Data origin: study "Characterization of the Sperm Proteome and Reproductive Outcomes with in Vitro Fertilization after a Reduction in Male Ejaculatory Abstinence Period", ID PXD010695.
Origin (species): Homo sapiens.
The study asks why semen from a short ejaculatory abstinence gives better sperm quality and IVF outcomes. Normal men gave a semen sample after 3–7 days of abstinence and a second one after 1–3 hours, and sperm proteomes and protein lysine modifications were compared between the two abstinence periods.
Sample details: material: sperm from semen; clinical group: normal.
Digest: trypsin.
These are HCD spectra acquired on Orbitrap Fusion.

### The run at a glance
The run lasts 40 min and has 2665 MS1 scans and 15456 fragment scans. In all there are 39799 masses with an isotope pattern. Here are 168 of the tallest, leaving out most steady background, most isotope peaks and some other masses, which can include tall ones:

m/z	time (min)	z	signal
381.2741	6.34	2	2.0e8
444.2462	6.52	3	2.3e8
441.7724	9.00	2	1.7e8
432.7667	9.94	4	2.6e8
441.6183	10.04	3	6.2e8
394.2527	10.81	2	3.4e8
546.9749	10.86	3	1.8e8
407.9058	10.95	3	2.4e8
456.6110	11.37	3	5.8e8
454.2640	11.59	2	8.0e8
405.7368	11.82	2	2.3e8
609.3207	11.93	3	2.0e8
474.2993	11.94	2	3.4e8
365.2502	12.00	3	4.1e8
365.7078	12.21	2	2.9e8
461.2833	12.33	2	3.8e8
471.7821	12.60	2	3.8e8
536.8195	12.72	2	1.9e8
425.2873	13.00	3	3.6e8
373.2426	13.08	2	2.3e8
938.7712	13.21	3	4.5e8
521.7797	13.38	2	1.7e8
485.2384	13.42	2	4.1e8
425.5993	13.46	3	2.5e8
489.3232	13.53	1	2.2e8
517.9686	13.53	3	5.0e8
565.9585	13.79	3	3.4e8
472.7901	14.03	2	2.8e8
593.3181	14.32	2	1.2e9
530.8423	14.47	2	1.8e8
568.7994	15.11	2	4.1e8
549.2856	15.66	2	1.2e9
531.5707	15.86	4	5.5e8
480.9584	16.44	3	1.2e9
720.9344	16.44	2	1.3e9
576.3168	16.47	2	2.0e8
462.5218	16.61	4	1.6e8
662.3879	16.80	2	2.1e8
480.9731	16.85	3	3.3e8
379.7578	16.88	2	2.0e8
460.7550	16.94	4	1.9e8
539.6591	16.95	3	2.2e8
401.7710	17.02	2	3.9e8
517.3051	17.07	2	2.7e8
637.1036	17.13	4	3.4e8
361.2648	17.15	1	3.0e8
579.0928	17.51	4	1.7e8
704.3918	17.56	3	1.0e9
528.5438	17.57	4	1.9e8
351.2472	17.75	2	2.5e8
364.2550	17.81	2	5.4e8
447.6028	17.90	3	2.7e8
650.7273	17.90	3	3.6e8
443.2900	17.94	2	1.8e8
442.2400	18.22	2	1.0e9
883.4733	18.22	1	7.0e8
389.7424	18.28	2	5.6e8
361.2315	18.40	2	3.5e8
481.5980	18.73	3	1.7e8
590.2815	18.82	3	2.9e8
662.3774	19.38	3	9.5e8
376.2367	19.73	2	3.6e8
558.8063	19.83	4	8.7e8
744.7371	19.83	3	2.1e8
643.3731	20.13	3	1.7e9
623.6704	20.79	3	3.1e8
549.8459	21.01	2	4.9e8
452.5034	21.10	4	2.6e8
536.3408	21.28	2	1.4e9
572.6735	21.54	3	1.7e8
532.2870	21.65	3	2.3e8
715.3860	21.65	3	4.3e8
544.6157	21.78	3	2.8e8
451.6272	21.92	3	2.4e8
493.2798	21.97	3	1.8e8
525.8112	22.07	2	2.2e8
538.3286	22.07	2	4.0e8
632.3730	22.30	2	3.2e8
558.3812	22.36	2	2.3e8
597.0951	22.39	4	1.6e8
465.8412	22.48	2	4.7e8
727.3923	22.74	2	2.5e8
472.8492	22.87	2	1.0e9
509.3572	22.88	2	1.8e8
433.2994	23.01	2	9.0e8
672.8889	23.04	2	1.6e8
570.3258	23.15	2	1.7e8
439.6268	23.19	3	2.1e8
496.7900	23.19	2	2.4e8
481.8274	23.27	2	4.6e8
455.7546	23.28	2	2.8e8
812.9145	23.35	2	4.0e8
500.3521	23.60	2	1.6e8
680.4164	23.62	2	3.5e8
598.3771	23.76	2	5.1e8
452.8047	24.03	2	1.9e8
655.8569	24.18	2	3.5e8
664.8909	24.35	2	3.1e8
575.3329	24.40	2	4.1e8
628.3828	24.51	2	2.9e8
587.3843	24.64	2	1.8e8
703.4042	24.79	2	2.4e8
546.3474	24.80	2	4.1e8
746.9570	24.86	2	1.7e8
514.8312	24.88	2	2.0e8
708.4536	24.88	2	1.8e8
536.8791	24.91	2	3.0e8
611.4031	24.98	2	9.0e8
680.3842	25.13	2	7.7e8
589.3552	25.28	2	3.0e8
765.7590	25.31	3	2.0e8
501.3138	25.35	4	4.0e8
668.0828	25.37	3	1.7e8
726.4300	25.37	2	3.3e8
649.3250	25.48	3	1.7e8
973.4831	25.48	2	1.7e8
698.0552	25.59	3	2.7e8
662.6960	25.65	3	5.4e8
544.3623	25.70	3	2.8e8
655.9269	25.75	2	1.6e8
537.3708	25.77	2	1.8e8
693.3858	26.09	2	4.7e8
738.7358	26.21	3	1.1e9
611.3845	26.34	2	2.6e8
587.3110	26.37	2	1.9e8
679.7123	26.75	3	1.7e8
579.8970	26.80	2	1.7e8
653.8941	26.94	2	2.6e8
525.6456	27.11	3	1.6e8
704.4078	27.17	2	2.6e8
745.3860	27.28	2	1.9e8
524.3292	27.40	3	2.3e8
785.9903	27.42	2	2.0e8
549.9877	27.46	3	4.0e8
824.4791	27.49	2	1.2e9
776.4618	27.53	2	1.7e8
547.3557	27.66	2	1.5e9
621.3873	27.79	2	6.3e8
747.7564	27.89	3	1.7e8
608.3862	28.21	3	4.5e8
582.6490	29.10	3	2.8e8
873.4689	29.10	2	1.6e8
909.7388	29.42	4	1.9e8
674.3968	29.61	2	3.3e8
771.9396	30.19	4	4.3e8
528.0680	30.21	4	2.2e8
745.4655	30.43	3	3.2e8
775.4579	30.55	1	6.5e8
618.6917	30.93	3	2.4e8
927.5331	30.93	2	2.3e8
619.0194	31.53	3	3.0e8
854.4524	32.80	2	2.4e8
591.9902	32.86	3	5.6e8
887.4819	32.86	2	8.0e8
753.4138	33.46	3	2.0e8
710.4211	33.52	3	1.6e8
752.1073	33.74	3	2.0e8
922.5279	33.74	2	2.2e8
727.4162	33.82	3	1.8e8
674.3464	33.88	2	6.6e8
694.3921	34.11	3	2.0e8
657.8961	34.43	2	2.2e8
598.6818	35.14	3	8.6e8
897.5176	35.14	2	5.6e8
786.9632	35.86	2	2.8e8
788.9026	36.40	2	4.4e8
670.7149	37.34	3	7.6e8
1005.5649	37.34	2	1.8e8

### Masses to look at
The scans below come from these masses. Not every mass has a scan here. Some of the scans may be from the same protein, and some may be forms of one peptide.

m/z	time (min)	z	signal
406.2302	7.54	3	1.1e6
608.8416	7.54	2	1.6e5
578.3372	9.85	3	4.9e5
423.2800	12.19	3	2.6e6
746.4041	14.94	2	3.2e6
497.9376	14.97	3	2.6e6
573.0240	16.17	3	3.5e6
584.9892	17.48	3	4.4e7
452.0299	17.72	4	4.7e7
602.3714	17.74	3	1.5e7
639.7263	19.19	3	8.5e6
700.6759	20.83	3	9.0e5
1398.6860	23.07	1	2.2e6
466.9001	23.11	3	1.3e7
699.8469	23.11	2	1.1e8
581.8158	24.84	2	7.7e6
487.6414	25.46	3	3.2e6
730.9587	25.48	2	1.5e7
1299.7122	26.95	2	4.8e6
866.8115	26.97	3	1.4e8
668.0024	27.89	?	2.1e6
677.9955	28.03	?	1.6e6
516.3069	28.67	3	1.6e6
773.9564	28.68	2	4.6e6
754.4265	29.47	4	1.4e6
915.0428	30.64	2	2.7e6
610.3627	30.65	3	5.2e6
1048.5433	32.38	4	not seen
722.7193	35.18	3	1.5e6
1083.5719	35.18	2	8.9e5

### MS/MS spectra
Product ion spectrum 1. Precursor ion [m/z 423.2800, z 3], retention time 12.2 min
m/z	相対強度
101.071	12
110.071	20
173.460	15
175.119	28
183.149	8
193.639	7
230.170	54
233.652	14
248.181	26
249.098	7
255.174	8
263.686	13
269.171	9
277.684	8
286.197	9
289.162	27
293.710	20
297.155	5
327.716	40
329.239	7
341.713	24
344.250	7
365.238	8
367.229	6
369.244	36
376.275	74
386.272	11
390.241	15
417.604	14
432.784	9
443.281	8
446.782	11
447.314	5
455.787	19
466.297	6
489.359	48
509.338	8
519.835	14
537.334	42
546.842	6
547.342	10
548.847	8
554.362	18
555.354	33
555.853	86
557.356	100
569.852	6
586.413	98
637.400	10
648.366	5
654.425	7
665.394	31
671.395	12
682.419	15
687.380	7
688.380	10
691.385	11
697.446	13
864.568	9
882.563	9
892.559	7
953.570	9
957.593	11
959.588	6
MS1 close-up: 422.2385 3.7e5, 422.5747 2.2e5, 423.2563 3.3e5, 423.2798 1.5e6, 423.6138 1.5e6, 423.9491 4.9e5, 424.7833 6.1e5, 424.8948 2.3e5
Peptide: (tmt)-RPAQPLK(tmt)
ID confidence: high, 95%
Other candidates: -
Source protein: Carbonic anhydrase 2 (CA2, P00918) (or a close relative)
Fragment ions: y(3) 586.413 | y(1) 376.275 | whole tag 230.170 | y(2) 489.359 | b(3)-NH3 537.334 | b(4)-NH3 665.394 | b(4)(2+) 341.713 | y(3)(2+) 293.710 | b(3) 554.362 | b(5)(2+) 390.241 | b(4) 682.419 | precursor-NH3(3+) 417.604 | b(2)-NH3(2+) 233.652 | y(4)-NH3 697.446 | imm. Q 101.071 | b(1) 386.272 | b(6)(2+) 446.782 | b(3)-NH3(2+) 269.171 | y(6) 882.563 | b(3)(2+) 277.684 | b(6) 892.559 | b(1)(2+) 193.639 | a(4) 654.425 | b(2)-NH3 466.297 | internal-PAQ 297.155

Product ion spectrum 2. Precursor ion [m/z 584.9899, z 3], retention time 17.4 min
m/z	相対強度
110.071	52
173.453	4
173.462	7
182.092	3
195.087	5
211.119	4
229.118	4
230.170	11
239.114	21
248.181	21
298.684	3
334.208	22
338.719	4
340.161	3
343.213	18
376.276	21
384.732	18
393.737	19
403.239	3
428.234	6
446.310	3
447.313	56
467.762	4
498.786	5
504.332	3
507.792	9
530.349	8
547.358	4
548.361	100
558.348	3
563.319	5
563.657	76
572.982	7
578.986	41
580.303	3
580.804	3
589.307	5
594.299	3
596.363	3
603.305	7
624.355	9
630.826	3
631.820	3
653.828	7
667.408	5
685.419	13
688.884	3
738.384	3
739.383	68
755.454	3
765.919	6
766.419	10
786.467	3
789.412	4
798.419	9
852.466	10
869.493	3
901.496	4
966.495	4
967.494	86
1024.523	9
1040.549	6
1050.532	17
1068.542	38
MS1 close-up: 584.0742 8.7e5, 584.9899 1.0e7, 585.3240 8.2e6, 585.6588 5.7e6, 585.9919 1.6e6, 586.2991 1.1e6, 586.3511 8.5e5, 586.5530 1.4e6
Peptide: (tmt)-Q(-nh3)SPVDIDTHTAK(tmt)
ID confidence: moderate, 75%
Other candidates: -
Source protein: Carbonic anhydrase 2 (CA2, P00918), if the peptide is right
Fragment ions: y(3) 548.361 | b(7) 967.494 | b(5) 739.383 | y(2) 447.313 | imm. H 110.071 | precursor-H2O(3+) 578.986 | b(8) 1068.542 | y(4)-H2O(2+) 334.208 | internal-TH 239.114 | y(1) 376.276 | y(5)(2+) 393.737 | y(5)-H2O(2+) 384.732 | y(4)(2+) 343.213 | b(8)-H2O 1050.532 | y(4) 685.419 | whole tag 230.170 | b(6) 852.466 | y(7)(2+) 507.792 | b(4) 624.355 | y(3)-H2O 530.349 | b(9)(2+) 603.305 | b(10)(2+) 653.828 | b(2) 428.234 | a(8) 1040.549 | y(7)-H2O(2+) 498.786 | y(4)-H2O 667.408 | internal-TH-CO 211.119 | internal-DI 229.118 | y(6) 901.496 | a(4) 596.363 | b(9)-H2O(2+) 594.299 | internal-THT 340.161 | y(5) 786.467

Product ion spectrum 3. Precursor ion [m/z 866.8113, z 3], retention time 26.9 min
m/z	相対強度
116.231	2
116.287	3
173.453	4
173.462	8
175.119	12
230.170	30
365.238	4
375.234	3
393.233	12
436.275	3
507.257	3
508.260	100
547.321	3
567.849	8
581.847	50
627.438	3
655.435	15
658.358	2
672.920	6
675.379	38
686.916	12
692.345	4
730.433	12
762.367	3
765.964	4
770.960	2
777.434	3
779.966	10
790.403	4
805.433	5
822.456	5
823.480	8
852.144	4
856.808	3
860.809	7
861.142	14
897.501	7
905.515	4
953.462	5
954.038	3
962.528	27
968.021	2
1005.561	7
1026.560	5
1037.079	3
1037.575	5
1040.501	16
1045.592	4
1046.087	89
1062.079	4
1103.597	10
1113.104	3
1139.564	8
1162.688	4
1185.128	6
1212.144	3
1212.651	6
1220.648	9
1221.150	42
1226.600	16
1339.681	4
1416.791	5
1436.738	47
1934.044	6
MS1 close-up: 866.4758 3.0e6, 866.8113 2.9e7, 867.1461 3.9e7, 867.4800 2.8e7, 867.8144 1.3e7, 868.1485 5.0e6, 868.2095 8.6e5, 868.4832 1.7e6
Peptide: (tmt)-YDPSLK(tmt)PLSVSYDQATSLR
ID confidence: very high, 99%
Other candidates: -
Source protein: Carbonic anhydrase 2 (CA2, P00918)
Fragment ions: b(2) 508.260 | y(17)(2+) 1046.087 | b(6)(2+) 581.847 | y(13) 1436.738 | y(6) 675.379 | whole tag 230.170 | b(13)(2+) 962.528 | y(9) 1040.501 | y(11) 1226.600 | internal-PSLK(tmt) 655.435 | precursor-NH3(3+) 861.142 | y(1) 175.119 | b(9)(2+) 730.433 | b(8)(2+) 686.916 | b(1) 393.233 | b(10)(2+) 779.966 | y(18)(2+) 1103.597 | y(10) 1139.564 | b(11)(2+) 823.480 | precursor-H2O(3+) 860.809 | y(14)(2+) 897.501 | b(18)(2+) 1212.651 | b(14)(2+) 1026.560 | b(5) 805.433 | y(17)-NH3(2+) 1037.575 | y(8) 953.462 | a(1) 365.238 | y(12) 1339.681 | b(4) 692.345 | y(7) 790.403 | b(15)(2+) 1062.079 | b(6) 1162.688 | y(17)-H2O(2+) 1037.079 | a(5) 777.434 | y(15)(2+) 954.038 | y(5) 547.321 | y(3) 375.234 | y(6)-NH3 658.358 | b(10)-H2O(2+) 770.960

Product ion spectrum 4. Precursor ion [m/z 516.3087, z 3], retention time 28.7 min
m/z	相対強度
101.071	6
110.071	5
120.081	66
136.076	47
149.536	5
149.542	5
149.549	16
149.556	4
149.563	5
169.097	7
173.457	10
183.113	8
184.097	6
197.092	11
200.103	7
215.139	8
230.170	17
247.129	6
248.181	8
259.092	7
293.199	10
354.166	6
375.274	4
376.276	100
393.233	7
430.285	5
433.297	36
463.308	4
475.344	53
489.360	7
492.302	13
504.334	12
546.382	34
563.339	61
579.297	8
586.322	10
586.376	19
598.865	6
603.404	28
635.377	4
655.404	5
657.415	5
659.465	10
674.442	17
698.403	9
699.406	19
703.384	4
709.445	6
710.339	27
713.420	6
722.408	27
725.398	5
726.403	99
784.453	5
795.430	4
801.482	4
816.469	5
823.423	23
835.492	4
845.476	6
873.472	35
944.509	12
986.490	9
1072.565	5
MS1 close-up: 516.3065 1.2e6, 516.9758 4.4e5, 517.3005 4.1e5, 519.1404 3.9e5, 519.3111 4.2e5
Peptide: (tmt)-YVAYFAQVK(tmt)
ID confidence: very high, 99%
Other candidates: -
Source protein: Putative tyrosine-protein phosphatase TPTE (TPTE, P56180)
Fragment ions: y(1) 376.276 | b(4) 726.403 | imm. F 120.081 | b(3) 563.339 | y(2) 475.344 | imm. Y 136.076 | b(5) 873.472 | y(3) 603.404 | y(3)-NH3 586.376 | y(4) 674.442 | whole tag 230.170 | b(2) 492.302 | b(6) 944.509 | a(4) 698.403 | b(1) 393.233 | internal-AQ 200.103 | a(5) 845.476 | imm. Q 101.071 | y(4)-NH3 657.415 | b(7) 1072.565

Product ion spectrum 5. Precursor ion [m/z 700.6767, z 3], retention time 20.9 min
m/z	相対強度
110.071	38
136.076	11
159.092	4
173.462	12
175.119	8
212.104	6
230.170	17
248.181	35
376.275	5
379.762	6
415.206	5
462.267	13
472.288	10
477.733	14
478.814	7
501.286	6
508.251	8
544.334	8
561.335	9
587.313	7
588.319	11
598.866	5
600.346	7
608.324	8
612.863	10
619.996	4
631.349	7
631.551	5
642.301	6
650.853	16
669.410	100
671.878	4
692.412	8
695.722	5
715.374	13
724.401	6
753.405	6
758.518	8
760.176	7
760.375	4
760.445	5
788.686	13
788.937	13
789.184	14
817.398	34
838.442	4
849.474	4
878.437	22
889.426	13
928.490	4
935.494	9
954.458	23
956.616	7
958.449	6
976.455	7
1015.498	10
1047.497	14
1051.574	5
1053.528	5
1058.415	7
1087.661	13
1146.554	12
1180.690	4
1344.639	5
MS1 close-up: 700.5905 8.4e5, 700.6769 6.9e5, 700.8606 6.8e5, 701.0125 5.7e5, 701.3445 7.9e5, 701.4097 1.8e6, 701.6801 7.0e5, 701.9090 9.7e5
Peptide: (tmt)-AEASWDSAVHGC(cam)PQLSR
ID confidence: very high, 99%
Other candidates: -
Source protein: Kinesin-like protein KIF13B (KIF13B, Q9NQT8)
Fragment ions: imm. H 110.071 | y(7) 817.398 | y(8) 954.458 | whole tag 230.170 | y(8)(2+) 477.733 | b(8) 1047.497 | b(6) 889.426 | b(9) 1146.554 | b(4) 588.319 | y(1) 175.119 | b(7) 976.455 | y(5) 600.346 | b(7)-H2O 958.449 | b(3) 501.286 | y(9) 1053.528 | y(6) 760.375 | imm. W 159.092

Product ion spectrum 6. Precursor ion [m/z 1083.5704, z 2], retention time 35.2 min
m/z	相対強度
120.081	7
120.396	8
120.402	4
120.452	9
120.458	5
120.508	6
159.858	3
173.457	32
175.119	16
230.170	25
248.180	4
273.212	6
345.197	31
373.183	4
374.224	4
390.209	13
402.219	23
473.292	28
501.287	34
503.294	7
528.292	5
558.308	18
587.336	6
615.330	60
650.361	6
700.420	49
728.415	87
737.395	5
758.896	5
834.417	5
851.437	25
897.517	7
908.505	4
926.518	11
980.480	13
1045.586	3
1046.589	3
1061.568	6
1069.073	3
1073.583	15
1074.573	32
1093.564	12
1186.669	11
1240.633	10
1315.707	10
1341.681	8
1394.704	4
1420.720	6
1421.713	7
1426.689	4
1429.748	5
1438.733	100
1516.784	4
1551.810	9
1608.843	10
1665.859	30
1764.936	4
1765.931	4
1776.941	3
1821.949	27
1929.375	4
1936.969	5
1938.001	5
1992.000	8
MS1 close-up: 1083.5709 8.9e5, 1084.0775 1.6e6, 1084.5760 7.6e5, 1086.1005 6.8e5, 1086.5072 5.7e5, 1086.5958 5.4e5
Peptide: (tmt)-DGVGGLPTFLENSFIGSAR
ID confidence: very high, 99%
Other candidates: -
Source protein: U8 snoRNA-decapping enzyme (NUDT16, Q96DE0)
Fragment ions: y(13) 1438.733 | b(6) 728.415 | b(5) 615.330 | a(6) 700.420 | b(3) 501.287 | precursor-H2O(2+) 1074.573 | b(1) 345.197 | y(16) 1665.859 | a(3) 473.292 | y(18) 1821.949 | y(8) 851.437 | whole tag 230.170 | b(2) 402.219 | b(4) 558.308 | y(1) 175.119 | b(9) 1073.583 | y(9) 980.480 | y(4) 390.209 | y(10) 1093.564 | b(8) 926.518 | b(10) 1186.669 | y(11) 1240.633 | y(15) 1608.843 | b(11) 1315.707 | y(14) 1551.810 | y(12) 1341.681 | y(13)-NH3 1421.713 | y(5) 503.294 | imm. F 120.081 | y(6) 650.361 | a(5) 587.336 | y(13)-H2O 1420.720 | y(8)-NH3 834.417 | b(12) 1429.748 | y(7) 737.395 | y(17) isotope 1765.931 | b(13) 1516.784 | y(4)-NH3 373.183 | a(2) 374.224 | y(17) 1764.936 | b(8)-H2O 908.505 | b(15) 1776.941 | a(9) 1045.586 | a(9) isotope 1046.589

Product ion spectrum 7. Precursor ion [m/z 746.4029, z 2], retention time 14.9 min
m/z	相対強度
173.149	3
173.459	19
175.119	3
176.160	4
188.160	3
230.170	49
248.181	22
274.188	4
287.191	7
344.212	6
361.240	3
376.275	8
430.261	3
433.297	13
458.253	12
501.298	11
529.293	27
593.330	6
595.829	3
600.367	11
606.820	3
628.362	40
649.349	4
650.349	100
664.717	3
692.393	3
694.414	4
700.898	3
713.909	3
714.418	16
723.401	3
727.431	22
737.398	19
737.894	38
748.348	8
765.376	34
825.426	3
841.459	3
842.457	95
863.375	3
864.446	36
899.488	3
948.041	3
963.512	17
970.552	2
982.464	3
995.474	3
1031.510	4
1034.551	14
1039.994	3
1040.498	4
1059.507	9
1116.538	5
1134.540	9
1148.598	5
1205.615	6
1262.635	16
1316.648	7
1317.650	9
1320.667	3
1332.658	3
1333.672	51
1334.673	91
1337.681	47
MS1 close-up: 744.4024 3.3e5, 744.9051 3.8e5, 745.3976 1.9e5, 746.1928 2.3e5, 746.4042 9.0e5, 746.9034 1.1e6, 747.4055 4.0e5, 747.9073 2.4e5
Peptide: (tmt)-GGNAVVDGC(cam)GK(tmt)
ID confidence: very high, 99%
Other candidates: -
Source protein: Glutamate--cysteine ligase catalytic subunit (GCLC, P48506)
Fragment ions: y(4) 650.349 | b(7) 842.457 | whole tag 230.170 | b(5) 628.362 | precursor-NH3(2+) 737.894 | y(6) 864.446 | y(5) 765.376 | b(4) 529.293 | b(6) 727.431 | precursor-H2O(2+) 737.398 | y(7) 963.512 | y(8) 1034.551 | y(2) 433.297 | b(3) 458.253 | a(4) 501.298 | a(5) 600.367 | b(9) 1059.507 | y(1) 376.275 | y(5)-NH3 748.348 | b(1) 287.191 | y(10) 1205.615 | y(3) 593.330 | b(2) 344.212 | y(9) 1148.598 | b(10) 1116.538 | a(9) 1031.510 | a(3) 430.261 | b(7)-NH3 825.426

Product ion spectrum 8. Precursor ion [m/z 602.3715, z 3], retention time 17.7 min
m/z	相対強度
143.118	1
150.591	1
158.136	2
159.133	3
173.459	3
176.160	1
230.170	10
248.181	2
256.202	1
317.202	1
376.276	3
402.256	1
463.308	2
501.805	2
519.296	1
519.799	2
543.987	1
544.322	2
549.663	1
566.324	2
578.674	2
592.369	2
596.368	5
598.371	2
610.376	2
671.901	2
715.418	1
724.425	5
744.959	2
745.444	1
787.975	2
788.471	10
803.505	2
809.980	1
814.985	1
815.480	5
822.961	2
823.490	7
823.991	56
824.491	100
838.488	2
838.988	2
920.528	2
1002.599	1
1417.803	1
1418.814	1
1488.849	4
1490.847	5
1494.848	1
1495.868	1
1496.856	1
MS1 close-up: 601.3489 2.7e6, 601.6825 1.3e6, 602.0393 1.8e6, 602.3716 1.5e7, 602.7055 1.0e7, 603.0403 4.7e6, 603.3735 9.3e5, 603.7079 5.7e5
Peptide: (tmt)-SK(tmt)EGLLDVEK(tmt)
ID confidence: high, 90%
Other candidates: -
Source protein: Guanylate cyclase soluble subunit beta-1 (GUCY1B1, Q02153)
Fragment ions: whole tag 230.170 | precursor-H2O(3+) 596.368 | y(5)-NH3 815.480 | y(1) 376.276 | y(7)(2+) 501.805 | y(9)(2+) 744.959 | b(3) 803.505 | y(8)(2+) 566.324 | b(3)(2+) 402.256 | y(7) 1002.599 | b(1) 317.202 | b(9)(2+) 715.418

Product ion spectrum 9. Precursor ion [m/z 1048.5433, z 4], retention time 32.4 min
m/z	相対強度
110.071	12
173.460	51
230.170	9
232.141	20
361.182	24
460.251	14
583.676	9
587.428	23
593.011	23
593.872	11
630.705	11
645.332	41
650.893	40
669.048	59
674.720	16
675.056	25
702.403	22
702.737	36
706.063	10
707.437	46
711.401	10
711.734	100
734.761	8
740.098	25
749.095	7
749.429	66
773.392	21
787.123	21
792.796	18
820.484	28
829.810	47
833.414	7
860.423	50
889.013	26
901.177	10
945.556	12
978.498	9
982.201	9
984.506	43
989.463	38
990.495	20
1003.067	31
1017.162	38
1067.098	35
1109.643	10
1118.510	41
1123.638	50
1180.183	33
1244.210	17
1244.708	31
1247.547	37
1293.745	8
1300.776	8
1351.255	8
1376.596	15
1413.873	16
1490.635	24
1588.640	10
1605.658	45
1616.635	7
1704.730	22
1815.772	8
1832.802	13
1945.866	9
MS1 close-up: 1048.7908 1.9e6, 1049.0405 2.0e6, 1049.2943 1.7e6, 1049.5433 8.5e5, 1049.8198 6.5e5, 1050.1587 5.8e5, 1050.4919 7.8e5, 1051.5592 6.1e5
Peptide: (tmt)-K(tmt)PLNFQNLPEHLDQLLQVDNEEEESQGQVEGR
ID confidence: very high, 99%
Other candidates: -
Source protein: E3 ubiquitin-protein ligase RNF123 (RNF123, Q5XPI4)
Fragment ions: b(14)(3+) 711.734 | b(15)(3+) 749.429 | b(13)(3+) 669.048 | y(8) 860.423 | b(15)(2+) 1123.638 | b(17)(3+) 829.810 | b(8)(2+) 707.437 | y(14) 1605.658 | y(10) 1118.510 | y(6) 645.332 | b(7)(2+) 650.893 | y(9) 989.463 | y(11) 1247.547 | b(14)(2+) 1067.098 | b(16)(2+) 1180.183 | b(13)(2+) 1003.067 | b(17)(2+) isotope 1244.708 | b(10)(2+) 820.484 | b(11)(2+) 889.013 | y(13) 1490.635 | y(3) 361.182 | b(11)(3+) 593.011 | b(1) 587.428 | y(15) 1704.730 | b(16)(3+) 787.123 | y(7) 773.392 | y(2) 232.141 | b(17)(2+) 1244.210 | b(8) 1413.873 | y(12) 1376.596 | y(4) 460.251 | y(16) 1832.802 | b(12)(2+) 945.556 | imm. H 110.071 | b(6)(2+) 593.872 | b(12)(3+) 630.705 | y(14)-NH3 1588.640 | b(19)(3+) 901.177 | y(17) 1945.866 | whole tag 230.170 | b(21)(3+) 982.201 | b(19)(2+) 1351.255 | y(16)-NH3 1815.772 | b(7) 1300.776 | b(18)(2+) 1293.745

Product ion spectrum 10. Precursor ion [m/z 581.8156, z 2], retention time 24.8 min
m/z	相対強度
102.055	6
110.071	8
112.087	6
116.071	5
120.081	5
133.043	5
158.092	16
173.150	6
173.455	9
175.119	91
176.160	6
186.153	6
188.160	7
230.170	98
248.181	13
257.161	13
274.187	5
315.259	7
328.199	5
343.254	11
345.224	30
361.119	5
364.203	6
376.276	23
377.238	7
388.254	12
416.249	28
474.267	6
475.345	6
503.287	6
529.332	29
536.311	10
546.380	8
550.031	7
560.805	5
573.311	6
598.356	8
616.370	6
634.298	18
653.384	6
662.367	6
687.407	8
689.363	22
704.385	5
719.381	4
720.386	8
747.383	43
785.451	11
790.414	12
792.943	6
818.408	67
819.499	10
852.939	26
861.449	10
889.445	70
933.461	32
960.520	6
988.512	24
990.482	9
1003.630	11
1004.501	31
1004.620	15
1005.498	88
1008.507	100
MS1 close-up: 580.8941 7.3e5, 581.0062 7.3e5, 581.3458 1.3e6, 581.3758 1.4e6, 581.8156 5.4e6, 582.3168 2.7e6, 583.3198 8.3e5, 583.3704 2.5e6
Peptide: (tmt)-WLC(cam)EAVR
ID confidence: very high, 99%
Other candidates: -
Source protein: Secreted frizzled-related protein 1 (SFRP1, Q8N474)
Fragment ions: whole tag 230.170 | y(1) 175.119 | b(5) 889.445 | b(4) 818.408 | y(6) 747.383 | y(3) 345.224 | b(2) 529.332 | b(1) 416.249 | b(6) 988.512 | b(3) 689.363 | y(5) 634.298 | y(1)-NH3 158.092 | y(2)-NH3 257.161 | a(1) 388.254 | a(4) 790.414 | a(5) 861.449 | y(4) 474.267 | a(6) 960.520 | imm. E 102.055 | imm. R-NH3 112.087 | y(3)-NH3 328.199 | y(2) 274.187 | internal-C(cam)EA 361.119 | imm. C(cam) 133.043

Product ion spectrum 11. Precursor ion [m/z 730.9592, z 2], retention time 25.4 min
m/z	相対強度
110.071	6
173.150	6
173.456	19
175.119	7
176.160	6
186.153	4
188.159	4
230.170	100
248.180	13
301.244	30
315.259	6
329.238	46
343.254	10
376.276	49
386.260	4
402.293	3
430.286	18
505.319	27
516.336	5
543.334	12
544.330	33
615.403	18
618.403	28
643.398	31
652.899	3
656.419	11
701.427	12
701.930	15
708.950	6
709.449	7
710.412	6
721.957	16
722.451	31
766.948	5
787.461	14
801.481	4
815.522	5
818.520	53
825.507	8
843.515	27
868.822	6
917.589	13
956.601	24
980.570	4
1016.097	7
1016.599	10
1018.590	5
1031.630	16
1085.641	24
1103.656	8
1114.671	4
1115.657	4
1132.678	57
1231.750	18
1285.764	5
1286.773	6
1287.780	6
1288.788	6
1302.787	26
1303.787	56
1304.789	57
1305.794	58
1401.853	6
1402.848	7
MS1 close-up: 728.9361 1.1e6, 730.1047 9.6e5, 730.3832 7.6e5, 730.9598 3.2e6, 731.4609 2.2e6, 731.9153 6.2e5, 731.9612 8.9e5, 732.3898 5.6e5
Peptide: (tmt)-VTNVSLLEK(tmt)
ID confidence: very high, 99%
Other candidates: -
Source protein: Coiled-coil domain-containing protein 81 (CCDC81, Q6ZN84)
Fragment ions: whole tag 230.170 | y(8) 1132.678 | y(5) 818.520 | y(1) 376.276 | b(1) 329.238 | b(3) 544.330 | precursor-NH3(2+) 722.451 | b(4) 643.398 | a(1) 301.244 | y(3) 618.403 | b(6) 843.515 | y(2) 505.319 | b(8) 1085.641 | b(7) 956.601 | b(2) 430.286 | a(4) 615.403 | y(7) 1031.630 | precursor-H2O(2+) 721.957 | y(6) 917.589 | b(6)-H2O 825.507 | a(6) 815.522 | a(3) 516.336 | y(8)-H2O 1114.671 | y(8)-NH3 1115.657 | a(2) 402.293

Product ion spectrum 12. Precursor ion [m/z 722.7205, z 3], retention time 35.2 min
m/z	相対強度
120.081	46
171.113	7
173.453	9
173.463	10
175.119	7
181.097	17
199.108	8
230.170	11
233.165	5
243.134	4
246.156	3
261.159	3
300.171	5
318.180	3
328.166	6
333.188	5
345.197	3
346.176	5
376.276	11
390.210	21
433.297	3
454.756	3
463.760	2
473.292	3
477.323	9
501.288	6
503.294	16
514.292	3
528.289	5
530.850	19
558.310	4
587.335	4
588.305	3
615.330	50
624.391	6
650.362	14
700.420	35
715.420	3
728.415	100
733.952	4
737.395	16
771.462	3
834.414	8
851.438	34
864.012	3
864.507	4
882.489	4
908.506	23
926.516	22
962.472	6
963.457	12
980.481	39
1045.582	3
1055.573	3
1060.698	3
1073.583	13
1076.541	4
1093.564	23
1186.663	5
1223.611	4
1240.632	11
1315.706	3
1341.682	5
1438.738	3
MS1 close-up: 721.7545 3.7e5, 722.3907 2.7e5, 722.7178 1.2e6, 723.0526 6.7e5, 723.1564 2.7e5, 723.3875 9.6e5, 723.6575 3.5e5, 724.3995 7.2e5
Same neutral mass as scan 6, at another charge and at about the same time. Shared peaks include scan 6's y(6), y(7), y(8), y(9), y(10), y(11), y(12) and y(13).
Peptide: (tmt)-DGVGGLPTFLENSFIGSAR
ID confidence: very high, 99%
Other candidates: -
Source protein: U8 snoRNA-decapping enzyme (NUDT16, Q96DE0)
Fragment ions: b(6) 728.415 | b(5) 615.330 | imm. F 120.081 | y(9) 980.481 | a(6) 700.420 | y(8) 851.438 | y(10) 1093.564 | b(8)-H2O 908.506 | b(8) 926.516 | y(4) 390.210 | internal-PT-H2O 181.097 | y(7) 737.395 | y(5) 503.294 | y(6) 650.362 | b(9) 1073.583 | y(9)-NH3 963.457 | whole tag 230.170 | y(11) 1240.632 | internal-PT 199.108 | y(8)-NH3 834.414 | y(1) 175.119 | internal-GL 171.113 | b(3) 501.288 | y(9)-H2O 962.472 | internal-PTF-H2O 328.166 | y(12) 1341.682 | internal-PTF 346.176 | internal-FL-CO 233.165 | b(10) 1186.663 | y(3) 333.188 | b(4) 558.310 | y(10)-NH3 1076.541 | internal-LE 243.134 | a(5) 587.335 | y(11)-NH3 1223.611 | b(1) 345.197 | y(13) 1438.738 | y(2) 246.156 | internal-FIG 318.180 | b(9)-H2O 1055.573 | internal-FL 261.159 | internal-PTFLE 588.305 | a(9) 1045.582 | b(11) 1315.706 | a(3) 473.292

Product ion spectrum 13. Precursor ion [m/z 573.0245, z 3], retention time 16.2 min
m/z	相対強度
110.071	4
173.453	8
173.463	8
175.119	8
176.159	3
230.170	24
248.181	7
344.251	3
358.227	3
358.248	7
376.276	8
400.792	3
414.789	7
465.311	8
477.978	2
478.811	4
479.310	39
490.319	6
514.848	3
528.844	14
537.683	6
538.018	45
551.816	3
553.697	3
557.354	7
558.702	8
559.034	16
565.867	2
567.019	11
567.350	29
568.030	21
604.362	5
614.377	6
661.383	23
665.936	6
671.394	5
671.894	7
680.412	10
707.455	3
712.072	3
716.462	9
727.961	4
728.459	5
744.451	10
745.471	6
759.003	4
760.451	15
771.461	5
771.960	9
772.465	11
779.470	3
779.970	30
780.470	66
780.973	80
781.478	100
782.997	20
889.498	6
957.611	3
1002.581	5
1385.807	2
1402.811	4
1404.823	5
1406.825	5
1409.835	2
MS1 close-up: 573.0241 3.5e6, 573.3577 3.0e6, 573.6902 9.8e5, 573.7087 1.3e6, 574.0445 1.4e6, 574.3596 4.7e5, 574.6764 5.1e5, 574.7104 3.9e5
Peptide: (tmt)-QK(tmt)LEVGNNK(tmt)
ID confidence: very high, 99%
Other candidates: -
Source protein: Coiled-coil domain-containing protein 81 (CCDC81, Q6ZN84)
Fragment ions: b(4)(2+) 479.310 | precursor-NH3(3+) 567.350 | whole tag 230.170 | y(4) 661.383 | y(5) 760.451 | b(5)(2+) 528.844 | precursor-H2O(3+) 567.019 | y(1) 376.276 | b(3)(2+) 414.789 | b(8)(2+) isotope 671.894 | b(2)(2+) 358.248 | b(6)(2+) 557.354 | b(7)(2+) 614.377 | y(6) 889.498 | y(2) 490.319 | y(3) 604.362 | b(8)(2+) 671.394 | y(7) 1002.581 | b(1) 358.227 | b(4) 957.611

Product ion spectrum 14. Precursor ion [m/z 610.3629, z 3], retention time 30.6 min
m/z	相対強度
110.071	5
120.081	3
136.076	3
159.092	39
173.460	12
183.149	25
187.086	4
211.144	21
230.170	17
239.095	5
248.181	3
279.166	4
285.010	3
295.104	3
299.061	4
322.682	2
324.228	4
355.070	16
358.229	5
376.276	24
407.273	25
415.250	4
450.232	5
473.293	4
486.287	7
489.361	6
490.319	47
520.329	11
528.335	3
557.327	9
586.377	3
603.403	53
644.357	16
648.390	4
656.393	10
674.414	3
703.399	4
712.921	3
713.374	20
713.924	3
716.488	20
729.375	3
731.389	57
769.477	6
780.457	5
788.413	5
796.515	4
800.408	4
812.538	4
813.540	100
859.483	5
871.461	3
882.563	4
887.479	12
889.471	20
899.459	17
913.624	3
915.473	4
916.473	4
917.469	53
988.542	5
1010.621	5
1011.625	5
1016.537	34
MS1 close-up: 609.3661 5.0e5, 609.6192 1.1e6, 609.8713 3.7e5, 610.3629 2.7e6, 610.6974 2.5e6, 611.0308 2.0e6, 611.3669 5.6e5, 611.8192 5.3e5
Peptide: (tmt)-QQASSWVPLLNK(tmt)
ID confidence: very high, 99%
Other candidates: -
Source protein: Secreted frizzled-related protein 1 (SFRP1, Q8N474)
Fragment ions: y(5) 813.540 | b(5) 731.389 | y(3) 603.403 | b(6) 917.469 | y(2) 490.319 | imm. W 159.092 | b(7) 1016.537 | internal-PL-CO 183.149 | y(5)(2+) 407.273 | y(1) 376.276 | internal-PL 211.144 | y(4) 716.488 | a(6) 889.471 | b(5)-H2O 713.374 | b(6)-H2O 899.459 | whole tag 230.170 | b(4) 644.357 | b(3) 557.327 | b(2) 486.287 | a(7) 988.542 | b(1) 358.229 | internal-PLL 324.228 | a(5) 703.399 | y(5)-NH3 796.515 | y(2)-NH3 473.293 | y(3)-NH3 586.377

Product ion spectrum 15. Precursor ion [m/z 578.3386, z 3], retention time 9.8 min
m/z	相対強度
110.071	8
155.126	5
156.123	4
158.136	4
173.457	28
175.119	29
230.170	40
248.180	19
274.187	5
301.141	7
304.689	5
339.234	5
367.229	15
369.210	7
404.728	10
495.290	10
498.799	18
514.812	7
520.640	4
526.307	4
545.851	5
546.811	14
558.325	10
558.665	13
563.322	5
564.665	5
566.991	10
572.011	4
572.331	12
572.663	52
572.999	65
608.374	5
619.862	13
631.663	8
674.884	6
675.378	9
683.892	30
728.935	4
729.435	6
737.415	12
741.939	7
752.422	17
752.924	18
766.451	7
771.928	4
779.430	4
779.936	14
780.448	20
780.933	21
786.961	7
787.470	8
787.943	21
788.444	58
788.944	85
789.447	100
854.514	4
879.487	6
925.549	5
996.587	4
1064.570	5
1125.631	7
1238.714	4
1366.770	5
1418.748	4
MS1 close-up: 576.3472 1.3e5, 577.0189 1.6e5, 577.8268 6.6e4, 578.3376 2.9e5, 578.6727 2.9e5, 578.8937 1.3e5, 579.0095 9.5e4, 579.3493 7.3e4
Peptide: (tmt)-HQLEAAANHK(tmt)R
ID confidence: very high, 99%
Other candidates: -
Source protein: Coiled-coil domain-containing protein 81 (CCDC81, Q6ZN84)
Fragment ions: precursor-NH3(3+) isotope 572.999 | precursor-NH3(3+) 572.663 | whole tag 230.170 | y(10)(2+) 683.892 | y(1) 175.119 | y(7)(2+) 498.799 | b(1) 367.229 | y(9)(2+) 619.862 | precursor-H2O(3+) 572.331 | b(4) 737.415 | b(2) 495.290 | b(5)(2+) 404.728 | y(10)-NH3(2+) 675.378 | imm. H 110.071 | b(4)(2+) 369.210 | y(4)-NH3 766.451 | y(8) 1125.631 | b(6) 879.487 | y(10)-H2O(2+) 674.884 | a(1) 339.234 | b(3) 608.374 | y(10) 1366.770 | b(8) 1064.570 | y(8)(2+) 563.322 | y(6) 925.549 | b(3)(2+) 304.689 | y(7) 996.587 | y(5) 854.514 | y(9) 1238.714

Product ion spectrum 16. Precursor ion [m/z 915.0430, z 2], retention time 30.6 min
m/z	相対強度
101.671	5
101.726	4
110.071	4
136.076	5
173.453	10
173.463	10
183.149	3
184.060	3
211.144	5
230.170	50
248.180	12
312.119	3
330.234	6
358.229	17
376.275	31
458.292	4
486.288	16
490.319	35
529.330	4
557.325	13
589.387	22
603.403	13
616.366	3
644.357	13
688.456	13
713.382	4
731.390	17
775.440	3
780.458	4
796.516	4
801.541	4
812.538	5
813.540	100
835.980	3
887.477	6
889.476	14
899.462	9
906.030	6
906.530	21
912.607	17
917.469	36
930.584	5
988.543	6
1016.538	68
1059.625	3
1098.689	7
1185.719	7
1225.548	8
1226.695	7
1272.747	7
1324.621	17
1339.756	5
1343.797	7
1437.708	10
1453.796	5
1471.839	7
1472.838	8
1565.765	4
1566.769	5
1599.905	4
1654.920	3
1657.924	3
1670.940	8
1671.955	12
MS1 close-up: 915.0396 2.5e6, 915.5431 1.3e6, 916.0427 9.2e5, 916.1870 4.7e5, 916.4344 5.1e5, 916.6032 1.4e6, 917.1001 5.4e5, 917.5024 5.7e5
The same neutral mass as scan 14, in a different charge state and at about the same time. Recurring here: that scan's b(4), b(5), b(6), b(7), y(1), y(2), y(3) and y(5).
Peptide: (tmt)-QQASSWVPLLNK(tmt)
ID confidence: very high, 99%
Other candidates: -
Source protein: Secreted frizzled-related protein 1 (SFRP1, Q8N474)
Fragment ions: y(5) 813.540 | b(7) 1016.538 | whole tag 230.170 | b(6) 917.469 | y(2) 490.319 | y(1) 376.275 | precursor-NH3(2+) 906.530 | y(6) 912.607 | b(5) 731.390 | b(1) 358.229 | b(2) 486.288 | a(6) 889.476 | y(3) 603.403 | b(4) 644.357 | b(3) 557.325 | b(6)-H2O 899.462 | y(11) isotope 1472.838 | y(8) 1185.719 | y(11) 1471.839 | y(10) 1343.797 | y(9) 1272.747 | y(7) 1098.689 | precursor-H2O(2+) 906.030 | a(1) 330.234 | a(7) 988.543 | b(11) 1453.796 | b(10) 1339.756 | internal-PL 211.144 | b(5)-H2O 713.382 | a(2) 458.292 | a(3) 529.330 | y(5)-NH3 796.516 | internal-PL-CO 183.149 | a(4) 616.366

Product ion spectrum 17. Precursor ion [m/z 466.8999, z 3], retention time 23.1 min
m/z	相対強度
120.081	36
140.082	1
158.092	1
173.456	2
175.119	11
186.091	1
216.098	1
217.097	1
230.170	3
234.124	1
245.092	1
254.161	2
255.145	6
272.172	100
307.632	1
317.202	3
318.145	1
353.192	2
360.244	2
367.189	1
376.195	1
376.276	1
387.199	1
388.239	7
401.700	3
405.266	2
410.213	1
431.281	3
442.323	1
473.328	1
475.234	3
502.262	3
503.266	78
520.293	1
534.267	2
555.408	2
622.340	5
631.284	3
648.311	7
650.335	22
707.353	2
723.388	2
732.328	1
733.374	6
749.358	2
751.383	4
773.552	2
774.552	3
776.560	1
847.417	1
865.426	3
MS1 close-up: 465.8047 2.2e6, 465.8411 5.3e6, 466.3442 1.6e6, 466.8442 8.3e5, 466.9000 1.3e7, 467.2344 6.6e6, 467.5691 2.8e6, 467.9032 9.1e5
Peptide: (tmt)-SADFTNFDPR
ID confidence: very high, 99%
Other candidates: -
Source protein: Carbonic anhydrase 2 (CA2, P00918)
Fragment ions: y(2) 272.172 | b(3) 503.266 | imm. F 120.081 | b(4) 650.335 | y(1) 175.119 | b(2) 388.239 | y(5) 648.311 | y(2)-NH3 255.145 | b(5)-H2O 733.374 | a(4) 622.340 | b(5) 751.383 | whole tag 230.170 | b(1) 317.202 | y(5)-NH3 631.284 | b(6) 865.426 | y(4) 534.267 | y(2)-H2O 254.161 | y(6) 749.358 | a(2) 360.244 | a(5) 723.388 | internal-TN 216.098 | y(3) 387.199 | y(6)-NH3 732.328 | y(1)-NH3 158.092 | b(6)-H2O 847.417

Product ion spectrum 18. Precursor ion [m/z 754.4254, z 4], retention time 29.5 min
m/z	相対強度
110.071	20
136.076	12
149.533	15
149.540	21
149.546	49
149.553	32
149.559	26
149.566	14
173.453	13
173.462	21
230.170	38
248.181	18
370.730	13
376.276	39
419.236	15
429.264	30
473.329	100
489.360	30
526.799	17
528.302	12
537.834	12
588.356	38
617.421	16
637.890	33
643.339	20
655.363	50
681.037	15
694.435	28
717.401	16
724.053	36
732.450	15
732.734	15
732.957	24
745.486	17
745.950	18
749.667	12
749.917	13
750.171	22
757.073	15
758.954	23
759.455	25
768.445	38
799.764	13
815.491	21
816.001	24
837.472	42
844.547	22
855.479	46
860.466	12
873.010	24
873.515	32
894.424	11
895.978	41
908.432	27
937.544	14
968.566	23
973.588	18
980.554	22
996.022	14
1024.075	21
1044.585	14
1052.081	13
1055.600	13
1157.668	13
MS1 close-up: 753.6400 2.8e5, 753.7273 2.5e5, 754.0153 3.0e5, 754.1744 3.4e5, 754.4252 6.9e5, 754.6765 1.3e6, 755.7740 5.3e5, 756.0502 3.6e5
Peptide: (tmt)-QAPELSLSSQDLELVTK(tmt)EDPK(tmt)
ID confidence: very high, 99%
Other candidates: -
Source protein: DNA fragmentation factor subunit alpha (DFFA, O00273)
Fragment ions: y(2) 473.329 | b(4) 655.363 | b(6) 855.479 | b(6)-H2O 837.472 | y(1) 376.276 | b(5) 768.445 | y(3) 588.356 | whole tag 230.170 | y(7)(2+) 637.890 | y(11)(2+) isotope 873.515 | b(2) 429.264 | y(8)(2+) 694.435 | y(9)(2+) isotope 759.455 | y(11)(2+) 873.010 | b(7) 968.566 | y(9)(2+) 758.954 | precursor-NH3(4+) 750.171 | y(13)(2+) 980.554 | y(14)(2+) 1024.075 | y(10)(2+) 815.491 | y(4) 717.401 | b(8) 1055.600 | y(5)(2+) 537.834

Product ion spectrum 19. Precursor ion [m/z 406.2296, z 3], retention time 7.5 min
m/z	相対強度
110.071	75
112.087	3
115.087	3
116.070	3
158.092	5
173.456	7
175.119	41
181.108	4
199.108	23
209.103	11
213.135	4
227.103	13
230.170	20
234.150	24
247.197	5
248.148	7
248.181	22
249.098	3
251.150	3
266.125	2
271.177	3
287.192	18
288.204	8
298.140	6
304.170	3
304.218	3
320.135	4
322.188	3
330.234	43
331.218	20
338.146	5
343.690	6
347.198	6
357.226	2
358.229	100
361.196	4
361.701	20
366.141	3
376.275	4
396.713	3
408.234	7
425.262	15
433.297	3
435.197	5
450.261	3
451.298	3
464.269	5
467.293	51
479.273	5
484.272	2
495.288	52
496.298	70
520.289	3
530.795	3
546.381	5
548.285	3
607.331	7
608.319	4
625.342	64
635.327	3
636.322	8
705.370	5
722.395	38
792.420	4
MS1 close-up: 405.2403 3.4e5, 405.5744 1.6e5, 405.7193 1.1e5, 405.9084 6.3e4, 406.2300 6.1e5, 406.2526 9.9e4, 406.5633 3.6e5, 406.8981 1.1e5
Peptide: (tmt)-GAHPEAHLR
ID confidence: very high, 99%
Other candidates: -
Source protein: N-acetylglucosamine-6-phosphate deacetylase (AMDHD2, Q9Y303)
Fragment ions: b(2) 358.229 | imm. H 110.071 | y(4) 496.298 | y(5) 625.342 | b(3) 495.288 | a(3) 467.293 | a(2) 330.234 | y(1) 175.119 | y(6) 722.395 | internal-PE-CO 199.108 | whole tag 230.170 | y(6)(2+) 361.701 | b(1) 287.192 | y(3) 425.262 | internal-PE 227.103 | internal-AH 209.103 | y(2) 288.204 | y(3)-NH3 408.234 | b(3)(2+) 248.148 | y(5)-H2O 607.331 | internal-PEA 298.140 | y(1)-NH3 158.092 | y(4)-NH3 479.273 | y(6)-NH3 705.370 | internal-AHPE 435.197 | internal-EAH 338.146 | y(5)-NH3 608.319 | b(5)(2+) 361.196 | y(3)(2+) 213.135 | internal-AH-CO 181.108 | internal-EAH-H2O 320.135 | b(6) 792.420 | internal-HL 251.150 | y(5)-H2O(2+) 304.170 | imm. R-NH3 112.087 | internal-AHL 322.188 | b(6)(2+) 396.713 | y(2)-NH3 271.177 | internal-PEAHL 548.285

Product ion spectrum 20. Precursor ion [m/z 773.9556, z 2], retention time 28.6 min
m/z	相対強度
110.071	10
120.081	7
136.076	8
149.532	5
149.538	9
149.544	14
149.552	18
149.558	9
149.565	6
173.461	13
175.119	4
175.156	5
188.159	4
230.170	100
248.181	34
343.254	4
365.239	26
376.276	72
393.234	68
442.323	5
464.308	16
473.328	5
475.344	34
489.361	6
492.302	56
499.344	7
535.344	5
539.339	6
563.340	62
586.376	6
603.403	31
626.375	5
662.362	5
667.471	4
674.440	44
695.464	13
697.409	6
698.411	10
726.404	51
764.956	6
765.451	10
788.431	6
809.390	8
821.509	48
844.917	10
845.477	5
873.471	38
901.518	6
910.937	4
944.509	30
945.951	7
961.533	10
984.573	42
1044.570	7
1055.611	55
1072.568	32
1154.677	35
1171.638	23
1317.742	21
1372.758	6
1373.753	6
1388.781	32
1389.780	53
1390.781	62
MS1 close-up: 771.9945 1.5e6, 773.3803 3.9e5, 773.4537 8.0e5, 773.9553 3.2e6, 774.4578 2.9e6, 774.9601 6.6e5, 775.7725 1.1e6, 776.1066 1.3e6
Same neutral mass as scan 4, at another charge and at about the same time. Recurring here: that scan's b(4), b(5), b(6), b(7), y(1), y(2), y(3) and y(4).
Peptide: (tmt)-YVAYFAQVK(tmt)
ID confidence: very high, 99%
Other candidates: -
Source protein: Putative tyrosine-protein phosphatase TPTE (TPTE, P56180)
Fragment ions: whole tag 230.170 | y(1) 376.276 | b(1) 393.234 | b(3) 563.340 | b(2) 492.302 | y(7) 1055.611 | b(4) 726.404 | y(5) 821.509 | y(4) 674.440 | y(6) 984.573 | b(5) 873.471 | y(8) 1154.677 | y(2) 475.344 | b(7) 1072.568 | y(3) 603.403 | b(6) 944.509 | a(1) 365.239 | b(8) 1171.638 | a(2) 464.308 | precursor-H2O(2+) isotope 765.451 | a(4) 698.411 | imm. Y 136.076 | imm. F 120.081 | a(7) 1044.570 | precursor-H2O(2+) 764.956 | y(3)-NH3 586.376 | a(5) 845.477 | a(3) 535.344

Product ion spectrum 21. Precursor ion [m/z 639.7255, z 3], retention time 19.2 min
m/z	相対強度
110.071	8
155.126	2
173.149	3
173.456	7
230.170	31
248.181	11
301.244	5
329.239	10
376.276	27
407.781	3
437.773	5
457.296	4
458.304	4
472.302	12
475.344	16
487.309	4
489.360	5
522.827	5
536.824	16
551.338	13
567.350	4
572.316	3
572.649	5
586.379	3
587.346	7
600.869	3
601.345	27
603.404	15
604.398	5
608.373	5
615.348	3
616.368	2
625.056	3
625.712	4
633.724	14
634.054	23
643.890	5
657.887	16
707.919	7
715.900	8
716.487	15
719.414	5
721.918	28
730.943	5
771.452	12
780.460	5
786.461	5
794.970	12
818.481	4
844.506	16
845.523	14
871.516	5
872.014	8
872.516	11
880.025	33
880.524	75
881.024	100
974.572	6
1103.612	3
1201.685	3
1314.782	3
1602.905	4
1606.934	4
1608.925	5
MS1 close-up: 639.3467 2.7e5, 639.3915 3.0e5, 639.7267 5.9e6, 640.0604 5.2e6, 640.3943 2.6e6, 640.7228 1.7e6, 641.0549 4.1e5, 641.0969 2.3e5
Peptide: (tmt)-VQK(tmt)EEELQVK(tmt)
ID confidence: very high, 99%
Other candidates: -
Source protein: Butyrophilin subfamily 2 member A1 (BTN2A1, Q7KYR7)
Fragment ions: whole tag 230.170 | b(8)(2+) 721.918 | y(1) 376.276 | b(6)(2+) 601.345 | precursor-NH3(3+) 634.054 | y(2) 475.344 | b(5)(2+) 536.824 | b(7)(2+) 657.887 | y(4) 716.487 | y(3) 603.404 | precursor-H2O(3+) 633.724 | y(5) 845.523 | y(9)(2+) 794.970 | b(4)(2+) 472.302 | b(9)(2+) 771.452 | b(1) 329.239 | y(6) 974.572 | y(9)-NH3(2+) 786.461 | y(8)(2+) 730.943 | a(1) 301.244 | internal-K(tmt)E 487.309 | b(2) 457.296 | b(3)(2+) 407.781 | b(6) 1201.685 | y(7) 1103.612 | y(3)-NH3 586.379

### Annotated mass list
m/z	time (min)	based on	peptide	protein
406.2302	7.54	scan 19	(tmt)-GAHPEAHLR	AMDHD2
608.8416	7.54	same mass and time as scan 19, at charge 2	(tmt)-GAHPEAHLR	AMDHD2
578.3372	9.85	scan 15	(tmt)-HQLEAAANHK(tmt)R	CCDC81
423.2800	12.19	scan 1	(tmt)-RPAQPLK(tmt)	CA2 (or a close relative)
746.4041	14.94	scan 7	(tmt)-GGNAVVDGC(cam)GK(tmt)	GCLC
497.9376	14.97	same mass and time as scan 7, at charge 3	(tmt)-GGNAVVDGC(cam)GK(tmt)	GCLC
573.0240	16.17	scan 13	(tmt)-QK(tmt)LEVGNNK(tmt)	CCDC81
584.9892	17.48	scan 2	(tmt)-Q(-nh3)SPVDIDTHTAK(tmt) (uncertain)	CA2, if the peptide is right
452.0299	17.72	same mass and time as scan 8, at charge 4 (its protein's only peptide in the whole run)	(tmt)-SK(tmt)EGLLDVEK(tmt)	GUCY1B1 (rests on one peptide)
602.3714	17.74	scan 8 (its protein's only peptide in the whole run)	(tmt)-SK(tmt)EGLLDVEK(tmt)	GUCY1B1 (rests on one peptide)
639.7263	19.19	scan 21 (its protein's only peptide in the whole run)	(tmt)-VQK(tmt)EEELQVK(tmt)	BTN2A1 (rests on one peptide)
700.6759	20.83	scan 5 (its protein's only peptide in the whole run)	(tmt)-AEASWDSAVHGC(cam)PQLSR	KIF13B (rests on one peptide)
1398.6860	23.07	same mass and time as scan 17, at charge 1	(tmt)-SADFTNFDPR	CA2
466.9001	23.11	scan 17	(tmt)-SADFTNFDPR	CA2
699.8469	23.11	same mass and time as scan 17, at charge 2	(tmt)-SADFTNFDPR	CA2
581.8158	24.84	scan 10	(tmt)-WLC(cam)EAVR	SFRP1
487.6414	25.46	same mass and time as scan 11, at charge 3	(tmt)-VTNVSLLEK(tmt)	CCDC81
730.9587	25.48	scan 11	(tmt)-VTNVSLLEK(tmt)	CCDC81
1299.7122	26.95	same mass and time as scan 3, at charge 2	(tmt)-YDPSLK(tmt)PLSVSYDQATSLR	CA2
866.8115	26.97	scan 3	(tmt)-YDPSLK(tmt)PLSVSYDQATSLR	CA2
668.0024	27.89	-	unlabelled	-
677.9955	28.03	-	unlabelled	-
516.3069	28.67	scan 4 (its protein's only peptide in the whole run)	(tmt)-YVAYFAQVK(tmt)	TPTE (rests on one peptide)
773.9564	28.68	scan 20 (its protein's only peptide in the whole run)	(tmt)-YVAYFAQVK(tmt)	TPTE (rests on one peptide)
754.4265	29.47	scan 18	(tmt)-QAPELSLSSQDLELVTK(tmt)EDPK(tmt)	DFFA
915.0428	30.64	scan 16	(tmt)-QQASSWVPLLNK(tmt)	SFRP1
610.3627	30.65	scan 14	(tmt)-QQASSWVPLLNK(tmt)	SFRP1
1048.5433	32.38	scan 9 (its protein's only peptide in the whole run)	(tmt)-K(tmt)PLNFQNLPEHLDQLLQVDNEEEESQGQVEGR	RNF123 (rests on one peptide)
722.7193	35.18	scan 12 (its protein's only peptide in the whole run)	(tmt)-DGVGGLPTFLENSFIGSAR	NUDT16 (rests on one peptide)
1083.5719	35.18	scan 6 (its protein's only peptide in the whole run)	(tmt)-DGVGGLPTFLENSFIGSAR	NUDT16 (rests on one peptide)

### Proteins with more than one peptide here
- Scans 1, 3 and 17: 3 peptides of Carbonic anhydrase 2 (CA2, P00918). These scans cover residues 40-58, 172-181 and 245-251 of its 260 residues. 1 of the peptides could also come from a close relative. Scan 2 may belong here too.
- Scans 10, 14 and 16: 2 peptides of Secreted frizzled-related protein 1 (SFRP1, Q8N474). These scans cover residues 92-103 and 131-137 of its 314 residues.
- Scans 11, 13 and 15: 3 peptides of Coiled-coil domain-containing protein 81 (CCDC81, Q6ZN84). These scans cover residues 62-70, 271-279 and 531-541 of its 652 residues.